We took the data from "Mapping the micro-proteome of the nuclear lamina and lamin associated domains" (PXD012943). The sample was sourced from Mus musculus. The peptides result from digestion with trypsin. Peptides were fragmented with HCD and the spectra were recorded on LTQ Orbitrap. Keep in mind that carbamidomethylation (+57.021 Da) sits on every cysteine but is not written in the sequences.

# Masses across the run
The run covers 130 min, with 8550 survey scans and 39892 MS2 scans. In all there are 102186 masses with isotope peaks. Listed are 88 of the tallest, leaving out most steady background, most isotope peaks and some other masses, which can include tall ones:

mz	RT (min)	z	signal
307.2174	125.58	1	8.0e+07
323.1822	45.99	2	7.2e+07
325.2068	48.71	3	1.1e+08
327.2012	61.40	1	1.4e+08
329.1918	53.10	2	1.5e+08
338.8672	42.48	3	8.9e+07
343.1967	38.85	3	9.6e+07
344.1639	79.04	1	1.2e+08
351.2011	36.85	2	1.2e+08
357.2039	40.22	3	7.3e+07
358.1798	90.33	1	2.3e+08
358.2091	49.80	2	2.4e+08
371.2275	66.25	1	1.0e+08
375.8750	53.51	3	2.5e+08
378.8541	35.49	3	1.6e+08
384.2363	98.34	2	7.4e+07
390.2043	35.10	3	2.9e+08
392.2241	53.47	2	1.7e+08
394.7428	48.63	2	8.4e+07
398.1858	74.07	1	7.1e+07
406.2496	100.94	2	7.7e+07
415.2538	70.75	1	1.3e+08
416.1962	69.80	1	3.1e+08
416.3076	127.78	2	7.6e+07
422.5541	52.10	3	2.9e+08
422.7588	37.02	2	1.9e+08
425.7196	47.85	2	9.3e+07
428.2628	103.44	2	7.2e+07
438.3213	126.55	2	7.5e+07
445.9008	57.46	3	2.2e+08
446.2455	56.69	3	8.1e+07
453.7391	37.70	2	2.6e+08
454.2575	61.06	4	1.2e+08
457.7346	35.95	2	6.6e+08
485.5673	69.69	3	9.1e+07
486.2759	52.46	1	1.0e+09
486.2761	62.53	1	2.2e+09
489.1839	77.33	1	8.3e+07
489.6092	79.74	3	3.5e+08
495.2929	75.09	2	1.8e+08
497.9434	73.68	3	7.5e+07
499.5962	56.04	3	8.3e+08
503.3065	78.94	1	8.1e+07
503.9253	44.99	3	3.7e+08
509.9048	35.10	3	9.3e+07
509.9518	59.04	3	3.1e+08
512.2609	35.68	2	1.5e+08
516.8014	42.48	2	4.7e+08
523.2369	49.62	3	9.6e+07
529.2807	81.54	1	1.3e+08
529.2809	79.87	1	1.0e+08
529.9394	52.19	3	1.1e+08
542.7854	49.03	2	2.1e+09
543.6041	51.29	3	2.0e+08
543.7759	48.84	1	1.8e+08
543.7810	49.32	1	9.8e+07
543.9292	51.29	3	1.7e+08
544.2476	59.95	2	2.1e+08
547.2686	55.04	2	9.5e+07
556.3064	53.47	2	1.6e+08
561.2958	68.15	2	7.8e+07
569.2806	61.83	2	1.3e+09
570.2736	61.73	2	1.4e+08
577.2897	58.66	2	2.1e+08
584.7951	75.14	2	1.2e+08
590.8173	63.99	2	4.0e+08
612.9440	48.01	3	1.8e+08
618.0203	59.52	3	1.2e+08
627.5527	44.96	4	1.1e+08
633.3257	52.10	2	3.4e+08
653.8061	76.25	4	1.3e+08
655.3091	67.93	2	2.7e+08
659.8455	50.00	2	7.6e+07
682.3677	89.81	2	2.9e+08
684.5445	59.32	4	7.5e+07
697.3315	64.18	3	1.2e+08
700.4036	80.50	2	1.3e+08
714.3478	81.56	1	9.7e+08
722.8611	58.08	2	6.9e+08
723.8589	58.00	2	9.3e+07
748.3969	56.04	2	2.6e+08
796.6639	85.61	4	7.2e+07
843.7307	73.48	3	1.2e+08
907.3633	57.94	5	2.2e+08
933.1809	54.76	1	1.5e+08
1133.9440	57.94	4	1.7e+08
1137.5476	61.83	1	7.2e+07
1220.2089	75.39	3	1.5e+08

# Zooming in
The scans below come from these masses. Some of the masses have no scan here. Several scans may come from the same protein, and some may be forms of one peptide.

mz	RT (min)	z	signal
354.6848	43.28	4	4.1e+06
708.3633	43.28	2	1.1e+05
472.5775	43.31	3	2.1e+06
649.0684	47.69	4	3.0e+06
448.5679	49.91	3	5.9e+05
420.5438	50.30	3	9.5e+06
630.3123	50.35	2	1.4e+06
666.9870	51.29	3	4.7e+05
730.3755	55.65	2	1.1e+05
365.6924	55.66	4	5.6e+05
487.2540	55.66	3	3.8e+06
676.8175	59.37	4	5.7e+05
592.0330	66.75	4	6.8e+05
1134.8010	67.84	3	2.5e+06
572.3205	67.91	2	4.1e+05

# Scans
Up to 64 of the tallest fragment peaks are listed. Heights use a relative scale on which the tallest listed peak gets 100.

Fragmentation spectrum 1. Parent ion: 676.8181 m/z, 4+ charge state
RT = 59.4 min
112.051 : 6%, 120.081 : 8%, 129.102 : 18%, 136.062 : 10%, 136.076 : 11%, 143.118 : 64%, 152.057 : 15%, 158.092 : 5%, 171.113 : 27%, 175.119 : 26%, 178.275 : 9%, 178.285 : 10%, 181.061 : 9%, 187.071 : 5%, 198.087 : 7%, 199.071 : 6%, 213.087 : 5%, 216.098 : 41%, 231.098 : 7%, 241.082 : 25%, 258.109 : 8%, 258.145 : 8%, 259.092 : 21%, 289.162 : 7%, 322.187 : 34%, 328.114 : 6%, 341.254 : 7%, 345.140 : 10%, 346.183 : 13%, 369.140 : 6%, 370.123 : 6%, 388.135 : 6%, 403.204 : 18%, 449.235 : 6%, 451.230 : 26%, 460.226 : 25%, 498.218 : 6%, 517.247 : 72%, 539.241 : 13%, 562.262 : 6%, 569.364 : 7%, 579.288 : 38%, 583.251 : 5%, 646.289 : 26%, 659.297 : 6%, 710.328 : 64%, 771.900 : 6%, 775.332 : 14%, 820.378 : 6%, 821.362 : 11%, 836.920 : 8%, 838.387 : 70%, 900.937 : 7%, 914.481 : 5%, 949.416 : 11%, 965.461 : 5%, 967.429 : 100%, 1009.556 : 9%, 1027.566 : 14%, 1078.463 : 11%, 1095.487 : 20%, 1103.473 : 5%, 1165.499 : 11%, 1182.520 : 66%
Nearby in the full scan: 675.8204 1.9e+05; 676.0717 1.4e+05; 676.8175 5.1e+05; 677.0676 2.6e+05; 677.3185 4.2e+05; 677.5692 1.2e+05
Marked peaks:
175.119  y1
289.162  y3
346.183  y4
403.204  y5
460.226  y6
517.247  y7
646.289  y8
775.332  y9
341.254  b3
569.364  b5
914.481  b8
1027.566  b9
771.900  b13++
900.937  b15++
965.461  b16++
158.092  y1-NH3
449.235  b8-NH3++
1009.556  b9-H2O
370.123  int. EEE-H2O
388.135  int. EEE
Possible sequences:
* KVIEVEESIKEEEEEEEEGGGGGGR (prob. 0.99)
From: Borealin (Cdca8, Q8BHX3)

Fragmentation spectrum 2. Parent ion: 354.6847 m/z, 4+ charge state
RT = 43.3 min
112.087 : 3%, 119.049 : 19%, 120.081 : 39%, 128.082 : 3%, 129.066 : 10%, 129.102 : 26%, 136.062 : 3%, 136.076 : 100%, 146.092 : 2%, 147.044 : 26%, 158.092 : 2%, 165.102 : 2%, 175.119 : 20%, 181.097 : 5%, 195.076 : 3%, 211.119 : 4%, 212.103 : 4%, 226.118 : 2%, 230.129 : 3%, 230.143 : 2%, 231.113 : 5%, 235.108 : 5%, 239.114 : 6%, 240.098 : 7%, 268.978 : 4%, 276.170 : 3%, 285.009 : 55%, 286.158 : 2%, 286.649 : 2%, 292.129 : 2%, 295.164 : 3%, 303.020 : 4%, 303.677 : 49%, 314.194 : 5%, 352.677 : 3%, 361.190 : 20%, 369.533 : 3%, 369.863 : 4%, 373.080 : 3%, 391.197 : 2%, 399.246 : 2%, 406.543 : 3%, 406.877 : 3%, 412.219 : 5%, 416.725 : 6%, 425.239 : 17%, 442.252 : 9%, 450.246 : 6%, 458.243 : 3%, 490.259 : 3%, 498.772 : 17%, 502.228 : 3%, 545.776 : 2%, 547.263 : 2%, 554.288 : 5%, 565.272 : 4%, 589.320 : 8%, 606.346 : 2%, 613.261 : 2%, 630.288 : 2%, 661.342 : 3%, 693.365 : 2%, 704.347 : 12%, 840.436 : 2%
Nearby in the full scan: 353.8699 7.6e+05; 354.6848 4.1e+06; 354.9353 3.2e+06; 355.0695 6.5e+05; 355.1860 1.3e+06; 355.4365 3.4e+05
Marked peaks:
175.119  y1
230.143  y3++
606.346  y4
303.677  y4++
361.190  y5++
425.239  y6++
498.772  y7++
292.129  b2
158.092  y1-NH3
314.194  y2-NH3
442.252  y3-NH3
589.320  y4-NH3
295.164  y4-NH3++
704.347  y5-NH3
352.677  y5-NH3++
416.725  y6-NH3++
490.259  y7-NH3++
554.288  y8-NH3++
276.170  int. FK
391.197  int. FKD
547.263  int. DFQR
112.087  imm(R-NH3)
120.081  imm(F)
136.076  imm(Y)
Possible sequences:
* YQQFKDFQRR (prob. 0.99)
From: Spliceosome RNA helicase Ddx39b (Ddx39b, Q9Z1N5) (or a close relative)

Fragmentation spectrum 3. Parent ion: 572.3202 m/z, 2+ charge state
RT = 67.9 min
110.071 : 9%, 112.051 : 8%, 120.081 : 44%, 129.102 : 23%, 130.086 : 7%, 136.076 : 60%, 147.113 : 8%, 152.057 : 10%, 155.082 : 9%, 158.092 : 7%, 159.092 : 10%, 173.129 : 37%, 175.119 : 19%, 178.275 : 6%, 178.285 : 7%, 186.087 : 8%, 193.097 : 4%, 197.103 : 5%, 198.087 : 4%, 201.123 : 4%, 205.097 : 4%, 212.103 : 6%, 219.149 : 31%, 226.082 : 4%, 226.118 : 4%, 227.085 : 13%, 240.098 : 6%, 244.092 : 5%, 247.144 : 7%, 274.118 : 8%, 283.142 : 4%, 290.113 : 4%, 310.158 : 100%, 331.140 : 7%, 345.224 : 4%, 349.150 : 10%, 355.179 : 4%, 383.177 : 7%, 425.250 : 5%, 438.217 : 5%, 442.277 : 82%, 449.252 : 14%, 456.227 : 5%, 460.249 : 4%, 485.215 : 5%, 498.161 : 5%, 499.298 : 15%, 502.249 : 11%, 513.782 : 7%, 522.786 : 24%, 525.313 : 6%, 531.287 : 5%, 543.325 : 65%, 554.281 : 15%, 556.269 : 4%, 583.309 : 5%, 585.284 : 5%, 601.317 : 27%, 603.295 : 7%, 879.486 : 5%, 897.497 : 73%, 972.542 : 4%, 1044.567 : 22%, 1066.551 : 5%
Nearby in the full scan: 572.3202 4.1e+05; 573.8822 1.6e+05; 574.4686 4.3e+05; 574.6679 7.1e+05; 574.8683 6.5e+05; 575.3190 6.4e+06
Marked peaks:
175.119  y1
345.224  y3
442.277  y4
543.325  y5
897.497  y6
449.252  y6++
1044.567  y7
522.786  y7++
247.144  b2
601.317  b3
158.092  y1-NH3
425.250  y4-NH3
525.313  y5-H2O
879.486  y6-H2O
513.782  y7-H2O++
583.309  b3-H2O
219.149  a2
155.082  int. PG
438.217  int. K[Biotin]T-H2O
456.227  int. K[Biotin]T
502.249  int. FK[Biotin]
585.284  int. FK[Biotin]T-H2O
603.295  int. FK[Biotin]T
120.081  imm(F)
Possible sequences:
* VFK[Biotin]TPGLR (prob. 0.90)
From: Borealin (Cdca8, Q8BHX3)

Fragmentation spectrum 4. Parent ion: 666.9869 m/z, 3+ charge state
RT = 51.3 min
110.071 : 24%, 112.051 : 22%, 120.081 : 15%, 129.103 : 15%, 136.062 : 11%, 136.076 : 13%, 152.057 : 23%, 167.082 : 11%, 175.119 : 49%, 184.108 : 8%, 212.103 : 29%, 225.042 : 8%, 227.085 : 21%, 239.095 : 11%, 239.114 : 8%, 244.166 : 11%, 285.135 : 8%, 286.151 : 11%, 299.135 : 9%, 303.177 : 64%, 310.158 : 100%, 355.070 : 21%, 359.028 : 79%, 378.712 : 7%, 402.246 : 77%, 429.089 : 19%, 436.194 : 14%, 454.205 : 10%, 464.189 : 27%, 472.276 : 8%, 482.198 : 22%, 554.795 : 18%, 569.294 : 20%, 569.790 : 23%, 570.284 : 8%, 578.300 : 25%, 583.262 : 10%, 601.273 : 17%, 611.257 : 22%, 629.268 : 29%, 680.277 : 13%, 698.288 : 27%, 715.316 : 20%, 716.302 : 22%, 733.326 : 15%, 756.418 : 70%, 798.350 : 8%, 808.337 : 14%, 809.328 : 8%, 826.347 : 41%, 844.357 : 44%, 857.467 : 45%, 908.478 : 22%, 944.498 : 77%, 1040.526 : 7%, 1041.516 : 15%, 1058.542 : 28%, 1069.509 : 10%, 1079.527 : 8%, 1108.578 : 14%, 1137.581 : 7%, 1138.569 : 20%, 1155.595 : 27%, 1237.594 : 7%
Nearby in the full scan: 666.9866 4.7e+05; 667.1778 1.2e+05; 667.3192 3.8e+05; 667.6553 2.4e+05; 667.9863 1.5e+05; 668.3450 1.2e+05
Marked peaks:
175.119  y1
303.177  y2
402.246  y3
756.418  y4
378.712  y4++
857.467  y5
944.498  y6
1058.542  y7
1155.595  y8
578.300  y8++
482.198  b4
629.268  b5
716.302  b6
844.357  b7
286.151  y2-NH3
1040.526  y7-H2O
1041.516  y7-NH3
1137.581  y8-H2O
1138.569  y8-NH3
569.294  y8-H2O++
569.790  y8-NH3++
464.189  b4-H2O
611.257  b5-H2O
698.288  b6-H2O
826.347  b7-H2O
454.205  a4
601.273  a5
184.108  int. PN-CO
212.103  int. PN
239.114  int. TH
285.135  int. HF
299.135  int. PNS
110.071  imm(H)
120.081  imm(F)
Possible sequences:
* ENTHFSQPNSTK[Biotin]VQR (prob. 0.90)
From: Fragile X messenger ribonucleoprotein 1 (Fmr1, P35922)

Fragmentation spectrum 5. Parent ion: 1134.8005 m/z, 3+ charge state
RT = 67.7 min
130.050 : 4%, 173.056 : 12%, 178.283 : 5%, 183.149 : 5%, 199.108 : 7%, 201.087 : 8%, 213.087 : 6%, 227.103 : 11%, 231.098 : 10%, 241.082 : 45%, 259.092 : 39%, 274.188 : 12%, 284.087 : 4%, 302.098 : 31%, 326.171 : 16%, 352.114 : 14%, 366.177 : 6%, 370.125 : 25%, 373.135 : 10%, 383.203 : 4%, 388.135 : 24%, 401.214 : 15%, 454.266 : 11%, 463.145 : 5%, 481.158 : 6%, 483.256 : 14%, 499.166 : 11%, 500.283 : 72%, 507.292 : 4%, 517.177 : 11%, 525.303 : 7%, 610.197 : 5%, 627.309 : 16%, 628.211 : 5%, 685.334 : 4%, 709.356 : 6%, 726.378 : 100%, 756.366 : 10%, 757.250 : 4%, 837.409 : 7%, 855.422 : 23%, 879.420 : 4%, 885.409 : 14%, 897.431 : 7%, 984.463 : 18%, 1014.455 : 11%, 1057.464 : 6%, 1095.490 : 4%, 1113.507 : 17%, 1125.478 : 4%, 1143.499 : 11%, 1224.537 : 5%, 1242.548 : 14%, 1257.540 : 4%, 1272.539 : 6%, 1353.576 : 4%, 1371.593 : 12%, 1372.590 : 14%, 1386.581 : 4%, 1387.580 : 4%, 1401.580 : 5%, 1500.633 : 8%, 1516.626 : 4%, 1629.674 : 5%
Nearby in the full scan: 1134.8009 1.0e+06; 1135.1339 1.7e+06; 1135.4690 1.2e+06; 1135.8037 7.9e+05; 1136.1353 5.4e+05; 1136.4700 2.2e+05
Marked peaks:
274.188  y2
500.283  y4
726.378  y6
855.422  y7
984.463  y8
1113.507  y9
1242.548  y10
1371.593  y11
1500.633  y12
1629.674  y13
173.056  b2
302.098  b3
373.135  b4
897.431  b9
1057.464  b10
1257.540  b12
1386.581  b13
483.256  y4-NH3
709.356  y6-NH3
837.409  y7-H2O
1095.490  y9-H2O
1224.537  y10-H2O
1353.576  y11-H2O
284.087  b3-H2O
879.420  b9-H2O
199.108  int. EP-CO
201.087  int. EA
227.103  int. EP
231.098  int. EE-CO
241.082  int. EE-H2O
259.092  int. EE
326.171  int. PLD
370.125  int. EEE-H2O
383.203  int. PER
388.135  int. EEE
454.266  int. PLDK
517.177  int. EEEE
525.303  int. PLDKA
685.334  int. PLDKAC
1372.590  y11 13C
1387.580  b13 13C
Possible sequences:
* DGEAPLDKACAEEEEEEEEEEEEPEPERV (prob. 0.99)
From: Methyl-CpG-binding domain protein 3 (Mbd3, Q9Z2D8)

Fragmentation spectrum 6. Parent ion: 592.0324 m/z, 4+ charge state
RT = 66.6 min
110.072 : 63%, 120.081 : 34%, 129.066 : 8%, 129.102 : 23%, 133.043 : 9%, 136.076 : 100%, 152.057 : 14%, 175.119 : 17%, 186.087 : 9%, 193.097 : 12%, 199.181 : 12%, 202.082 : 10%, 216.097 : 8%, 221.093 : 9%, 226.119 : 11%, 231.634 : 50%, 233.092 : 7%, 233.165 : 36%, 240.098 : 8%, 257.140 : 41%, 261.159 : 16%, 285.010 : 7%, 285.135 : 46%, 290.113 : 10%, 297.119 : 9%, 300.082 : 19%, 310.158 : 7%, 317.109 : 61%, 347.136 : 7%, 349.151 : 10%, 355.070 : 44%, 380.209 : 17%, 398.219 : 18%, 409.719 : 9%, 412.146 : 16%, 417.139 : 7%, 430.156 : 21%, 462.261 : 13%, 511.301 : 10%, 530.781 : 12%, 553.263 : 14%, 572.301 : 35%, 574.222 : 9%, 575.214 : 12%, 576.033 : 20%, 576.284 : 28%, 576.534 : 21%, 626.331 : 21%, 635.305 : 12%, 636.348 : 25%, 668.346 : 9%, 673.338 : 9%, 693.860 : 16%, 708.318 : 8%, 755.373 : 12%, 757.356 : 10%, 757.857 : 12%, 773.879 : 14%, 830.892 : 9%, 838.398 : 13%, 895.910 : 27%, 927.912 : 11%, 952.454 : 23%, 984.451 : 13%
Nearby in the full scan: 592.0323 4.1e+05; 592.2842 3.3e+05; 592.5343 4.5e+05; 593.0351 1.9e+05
Marked peaks:
175.119  y1
462.261  y3
231.634  y3++
409.719  y6++
530.781  y8++
668.346  y10++
927.912  y14++
984.451  y15++
285.135  b2
398.219  b3
511.301  b4
626.331  b5
755.373  b6
673.338  y5-NH3
636.348  y10-CH4SO++
895.910  y14-CH4SO++
952.454  y15-CH4SO++
380.209  b3-H2O
257.140  a2
576.033  parent-CH4SO++++
110.072  imm(H)
120.081  imm(F)
133.043  imm(C(cam))
576.284  parent-CH4SO++++ 13C
576.534  parent-CH4SO++++ 13C2
Possible sequences:
* HFILDECDKM[Oxidation]LEQLDMRR (prob. 0.99)
From: Spliceosome RNA helicase Ddx39b (Ddx39b, Q9Z1N5)

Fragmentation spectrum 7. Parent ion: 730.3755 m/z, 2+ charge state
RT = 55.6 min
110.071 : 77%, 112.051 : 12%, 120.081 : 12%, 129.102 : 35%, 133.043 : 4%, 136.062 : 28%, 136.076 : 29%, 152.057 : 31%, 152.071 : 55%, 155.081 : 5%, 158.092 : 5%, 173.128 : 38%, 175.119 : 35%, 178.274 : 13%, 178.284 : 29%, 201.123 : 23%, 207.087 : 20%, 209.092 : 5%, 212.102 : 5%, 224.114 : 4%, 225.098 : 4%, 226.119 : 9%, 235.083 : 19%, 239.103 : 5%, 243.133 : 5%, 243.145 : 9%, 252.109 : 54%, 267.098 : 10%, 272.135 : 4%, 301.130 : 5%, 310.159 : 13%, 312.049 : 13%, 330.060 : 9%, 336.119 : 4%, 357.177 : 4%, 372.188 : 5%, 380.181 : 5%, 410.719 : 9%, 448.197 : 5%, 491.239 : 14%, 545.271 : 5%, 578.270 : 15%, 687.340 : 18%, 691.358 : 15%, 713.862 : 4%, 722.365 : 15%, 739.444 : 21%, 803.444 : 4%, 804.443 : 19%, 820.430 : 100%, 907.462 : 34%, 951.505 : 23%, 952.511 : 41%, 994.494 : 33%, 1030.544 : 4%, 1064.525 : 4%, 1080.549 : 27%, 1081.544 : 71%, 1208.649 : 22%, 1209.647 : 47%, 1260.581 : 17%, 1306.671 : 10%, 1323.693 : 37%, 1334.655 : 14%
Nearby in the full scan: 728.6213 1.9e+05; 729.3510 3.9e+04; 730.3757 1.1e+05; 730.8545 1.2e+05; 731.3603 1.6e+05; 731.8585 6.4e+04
Marked peaks:
175.119  y1
491.239  y4
578.270  y5
691.358  y6
804.443  y7
951.505  y8
1080.549  y9
1208.649  y10
252.109  b2
158.092  y1-NH3
272.135  y2-NH3
235.083  b2-NH3
224.114  a2
372.188  int. NKE
110.071  imm(H)
120.081  imm(F)
Possible sequences:
* HNKEFLLSMANR (prob. 0.99)
From: Peptidyl-prolyl cis-trans isomerase G (Ppig, A2AR02)

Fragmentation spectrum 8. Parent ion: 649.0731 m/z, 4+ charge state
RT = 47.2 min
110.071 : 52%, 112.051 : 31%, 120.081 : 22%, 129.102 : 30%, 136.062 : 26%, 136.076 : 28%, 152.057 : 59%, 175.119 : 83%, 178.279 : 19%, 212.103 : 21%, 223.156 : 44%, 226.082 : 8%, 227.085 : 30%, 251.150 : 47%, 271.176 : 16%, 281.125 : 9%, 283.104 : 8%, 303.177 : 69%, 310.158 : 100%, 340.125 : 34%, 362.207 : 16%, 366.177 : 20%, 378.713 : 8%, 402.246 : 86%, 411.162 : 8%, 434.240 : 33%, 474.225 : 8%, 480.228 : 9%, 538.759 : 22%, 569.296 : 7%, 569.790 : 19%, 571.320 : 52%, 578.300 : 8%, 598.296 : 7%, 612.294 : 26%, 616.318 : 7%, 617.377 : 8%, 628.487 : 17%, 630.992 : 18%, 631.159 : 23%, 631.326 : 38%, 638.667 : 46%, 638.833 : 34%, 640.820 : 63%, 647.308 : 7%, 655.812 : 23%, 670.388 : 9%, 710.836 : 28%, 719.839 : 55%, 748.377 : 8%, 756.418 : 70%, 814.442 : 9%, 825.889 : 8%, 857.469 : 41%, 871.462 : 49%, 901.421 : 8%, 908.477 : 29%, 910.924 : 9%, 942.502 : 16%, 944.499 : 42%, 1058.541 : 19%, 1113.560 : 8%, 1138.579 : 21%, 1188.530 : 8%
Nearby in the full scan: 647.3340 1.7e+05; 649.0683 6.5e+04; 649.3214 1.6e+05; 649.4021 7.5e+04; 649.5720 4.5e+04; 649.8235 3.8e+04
Compared with scan 4, this peptide measures about 594.32 Da heavier. Shared peaks include that scan's y2, y3, y4, y4++, y5, y6, y7 and y8++.
Marked peaks:
175.119  y1
303.177  y2
402.246  y3
756.418  y4
378.713  y4++
857.469  y5
944.499  y6
1058.541  y7
578.300  y8++
251.150  b2
366.177  b3
538.759  b9++
612.294  b10++
655.812  b11++
719.839  b12++
480.228  b12+++
569.296  y8-H2O++
569.790  y8-NH3++
710.836  b12-H2O++
223.156  a2
212.103  int. PN
110.071  imm(H)
120.081  imm(F)
Possible sequences:
* HLDTKENTHFSQPNSTK[Biotin]VQR (prob. 0.90)
From: Fragile X messenger ribonucleoprotein 1 (Fmr1, P35922)

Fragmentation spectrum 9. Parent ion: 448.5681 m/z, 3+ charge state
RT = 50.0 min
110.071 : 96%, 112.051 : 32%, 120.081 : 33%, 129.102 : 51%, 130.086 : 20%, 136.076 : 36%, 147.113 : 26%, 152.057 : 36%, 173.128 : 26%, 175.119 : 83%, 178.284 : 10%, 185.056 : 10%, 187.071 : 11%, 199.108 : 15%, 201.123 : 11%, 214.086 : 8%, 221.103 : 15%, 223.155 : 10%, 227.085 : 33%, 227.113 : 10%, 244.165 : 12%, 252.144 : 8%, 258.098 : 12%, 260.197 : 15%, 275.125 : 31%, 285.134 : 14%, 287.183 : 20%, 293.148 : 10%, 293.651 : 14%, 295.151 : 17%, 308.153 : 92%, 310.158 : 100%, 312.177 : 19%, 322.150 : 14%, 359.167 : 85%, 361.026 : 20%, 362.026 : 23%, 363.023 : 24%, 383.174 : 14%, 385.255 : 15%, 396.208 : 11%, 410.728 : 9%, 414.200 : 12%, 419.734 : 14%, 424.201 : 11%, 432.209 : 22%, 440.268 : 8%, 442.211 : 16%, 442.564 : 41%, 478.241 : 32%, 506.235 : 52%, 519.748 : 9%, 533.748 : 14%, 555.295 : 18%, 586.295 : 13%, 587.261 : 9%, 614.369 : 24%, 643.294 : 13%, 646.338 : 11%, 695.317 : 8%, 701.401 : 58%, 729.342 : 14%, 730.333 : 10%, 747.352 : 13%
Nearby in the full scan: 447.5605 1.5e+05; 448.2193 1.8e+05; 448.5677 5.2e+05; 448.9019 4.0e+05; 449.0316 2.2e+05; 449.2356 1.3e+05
Marked peaks:
147.113  y1
260.197  y2
614.369  y3
701.401  y4
419.734  y5++
359.167  b3
506.235  b4
643.294  b5
322.150  b5++
730.333  b6
129.102  y1-H2O
130.086  y1-NH3
410.728  y5-H2O++
227.113  b2-NH3
533.748  b7-H2O++
478.241  a4
442.564  parent-H2O+++
555.295  int. SK[Biotin]L
110.071  imm(H)
120.081  imm(F)
Possible sequences:
* SRDFHSK[Biotin]LK (prob. 0.90)
From: Transcriptional enhancer factor TEF-1 (Tead1, P30051)

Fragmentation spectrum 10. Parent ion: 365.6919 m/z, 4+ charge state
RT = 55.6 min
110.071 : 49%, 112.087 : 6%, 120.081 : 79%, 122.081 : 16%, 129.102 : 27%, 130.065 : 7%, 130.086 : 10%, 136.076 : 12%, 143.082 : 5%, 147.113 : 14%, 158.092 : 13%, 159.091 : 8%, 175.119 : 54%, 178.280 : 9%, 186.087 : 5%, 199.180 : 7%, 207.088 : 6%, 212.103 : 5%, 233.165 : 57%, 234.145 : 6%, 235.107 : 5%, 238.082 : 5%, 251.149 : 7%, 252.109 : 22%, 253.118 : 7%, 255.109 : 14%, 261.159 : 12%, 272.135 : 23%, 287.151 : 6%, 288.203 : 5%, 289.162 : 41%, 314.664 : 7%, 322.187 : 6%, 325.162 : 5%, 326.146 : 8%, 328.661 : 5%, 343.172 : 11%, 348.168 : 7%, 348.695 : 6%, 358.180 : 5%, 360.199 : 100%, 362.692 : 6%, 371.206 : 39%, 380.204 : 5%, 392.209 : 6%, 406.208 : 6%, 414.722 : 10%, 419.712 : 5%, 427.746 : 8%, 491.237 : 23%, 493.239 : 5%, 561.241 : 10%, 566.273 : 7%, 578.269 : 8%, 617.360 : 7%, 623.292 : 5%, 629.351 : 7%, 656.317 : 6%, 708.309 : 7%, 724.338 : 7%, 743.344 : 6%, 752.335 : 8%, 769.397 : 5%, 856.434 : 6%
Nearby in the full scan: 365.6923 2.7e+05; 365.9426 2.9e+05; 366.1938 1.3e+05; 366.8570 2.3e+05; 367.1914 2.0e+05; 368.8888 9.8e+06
The same neutral mass as scan 7, at another charge and at about the same time. Shared peaks include that scan's b2, y1, y4 and y5.
Marked peaks:
175.119  y1
289.162  y2
360.199  y3
491.237  y4
578.269  y5
252.109  b2
380.204  b3
656.317  b5
328.661  b5++
769.397  b6
158.092  y1-NH3
272.135  y2-NH3
343.172  y3-NH3
561.241  y5-NH3
186.087  int. AN
233.165  int. FL-CO
261.159  int. FL
110.071  imm(H)
112.087  imm(R-NH3)
120.081  imm(F)
Possible sequences:
* HNKEFLLSMANR (prob. 0.99)
From: Peptidyl-prolyl cis-trans isomerase G (Ppig, A2AR02)

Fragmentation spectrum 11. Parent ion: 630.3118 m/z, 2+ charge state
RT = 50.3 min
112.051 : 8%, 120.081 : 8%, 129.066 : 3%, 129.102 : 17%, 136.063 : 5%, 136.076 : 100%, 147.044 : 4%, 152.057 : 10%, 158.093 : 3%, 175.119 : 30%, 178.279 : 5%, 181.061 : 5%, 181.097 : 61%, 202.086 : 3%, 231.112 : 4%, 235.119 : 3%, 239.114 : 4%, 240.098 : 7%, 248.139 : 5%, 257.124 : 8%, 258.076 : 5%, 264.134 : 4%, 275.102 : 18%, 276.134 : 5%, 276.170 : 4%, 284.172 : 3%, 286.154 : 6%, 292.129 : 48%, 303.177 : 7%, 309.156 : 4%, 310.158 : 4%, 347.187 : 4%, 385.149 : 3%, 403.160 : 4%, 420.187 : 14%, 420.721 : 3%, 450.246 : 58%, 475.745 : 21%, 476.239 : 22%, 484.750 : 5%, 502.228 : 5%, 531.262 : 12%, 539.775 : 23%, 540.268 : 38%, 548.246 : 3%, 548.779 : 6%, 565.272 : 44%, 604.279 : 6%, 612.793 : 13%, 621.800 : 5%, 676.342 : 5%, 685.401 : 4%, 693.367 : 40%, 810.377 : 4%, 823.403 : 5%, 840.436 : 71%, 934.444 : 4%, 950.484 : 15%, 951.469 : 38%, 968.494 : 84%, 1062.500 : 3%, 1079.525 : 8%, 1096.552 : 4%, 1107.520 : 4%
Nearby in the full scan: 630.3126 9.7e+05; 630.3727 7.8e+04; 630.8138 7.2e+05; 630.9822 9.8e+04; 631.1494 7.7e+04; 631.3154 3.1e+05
Relative to scan 2, the neutral mass is about 156.10 Da lighter. Shared peaks include that scan's b2 and y1. Shifted by that mass, divided by the ion's charge: that scan's y4 to 450.246 (y3 here), y6++ to 347.187 (y5++ here), y7++ to 420.721 (y6++ here).
Marked peaks:
175.119  y1
303.177  y2
450.246  y3
565.272  y4
693.367  y5
347.187  y5++
840.436  y6
420.721  y6++
968.494  y7
484.750  y7++
1096.552  y8
548.779  y8++
292.129  b2
420.187  b3
810.377  b6
158.093  y1-NH3
286.154  y2-NH3
548.246  y4-NH3
676.342  y5-NH3
823.403  y6-NH3
950.484  y7-H2O
951.469  y7-NH3
475.745  y7-H2O++
476.239  y7-NH3++
1079.525  y8-NH3
539.775  y8-H2O++
540.268  y8-NH3++
275.102  b2-NH3
403.160  b3-NH3
264.134  a2
621.800  parent-NH3++
248.139  int. QF-CO
257.124  int. QQ
276.134  int. QF
276.170  int. FK
120.081  imm(F)
136.076  imm(Y)
Possible sequences:
* YQQFKDFQR (prob. 0.99)
From: Spliceosome RNA helicase Ddx39b (Ddx39b, Q9Z1N5) (or a close relative)

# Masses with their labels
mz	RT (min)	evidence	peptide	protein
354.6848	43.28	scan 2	YQQFKDFQRR	Ddx39b (or a close relative)
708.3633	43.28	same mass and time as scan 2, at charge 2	YQQFKDFQRR	Ddx39b (or a close relative)
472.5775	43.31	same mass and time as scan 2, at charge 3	YQQFKDFQRR	Ddx39b (or a close relative)
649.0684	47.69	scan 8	HLDTKENTHFSQPNSTK[Biotin]VQR	Fmr1
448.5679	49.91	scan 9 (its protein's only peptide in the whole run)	SRDFHSK[Biotin]LK	Tead1 (rests on one peptide)
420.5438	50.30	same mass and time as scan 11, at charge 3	YQQFKDFQR	Ddx39b (or a close relative)
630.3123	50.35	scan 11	YQQFKDFQR	Ddx39b (or a close relative)
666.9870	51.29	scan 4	ENTHFSQPNSTK[Biotin]VQR	Fmr1
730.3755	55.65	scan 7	HNKEFLLSMANR	Ppig
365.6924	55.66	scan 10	HNKEFLLSMANR	Ppig
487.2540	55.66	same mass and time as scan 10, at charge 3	HNKEFLLSMANR	Ppig
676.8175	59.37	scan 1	KVIEVEESIKEEEEEEEEGGGGGGR	Cdca8
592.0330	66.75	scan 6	HFILDECDKM[Oxidation]LEQLDMRR	Ddx39b
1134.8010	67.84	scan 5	DGEAPLDKACAEEEEEEEEEEEEPEPERV	Mbd3
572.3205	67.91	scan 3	VFK[Biotin]TPGLR	Cdca8

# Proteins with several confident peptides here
- Scans 1 and 3: 2 peptides of Borealin (Cdca8, Q8BHX3). These scans cover residues 115-139 and 205-212 of its 289 residues.
- Scans 2, 6 and 11: 3 peptides of Spliceosome RNA helicase Ddx39b (Ddx39b, Q9Z1N5). These scans cover residues 192-209 and 330-339 of its 428 residues. 2 of the peptides could also come from a close relative.
- Scans 4 and 8: 2 peptides of Fragile X messenger ribonucleoprotein 1 (Fmr1, P35922). These scans cover residues 355-374 of its 614 residues.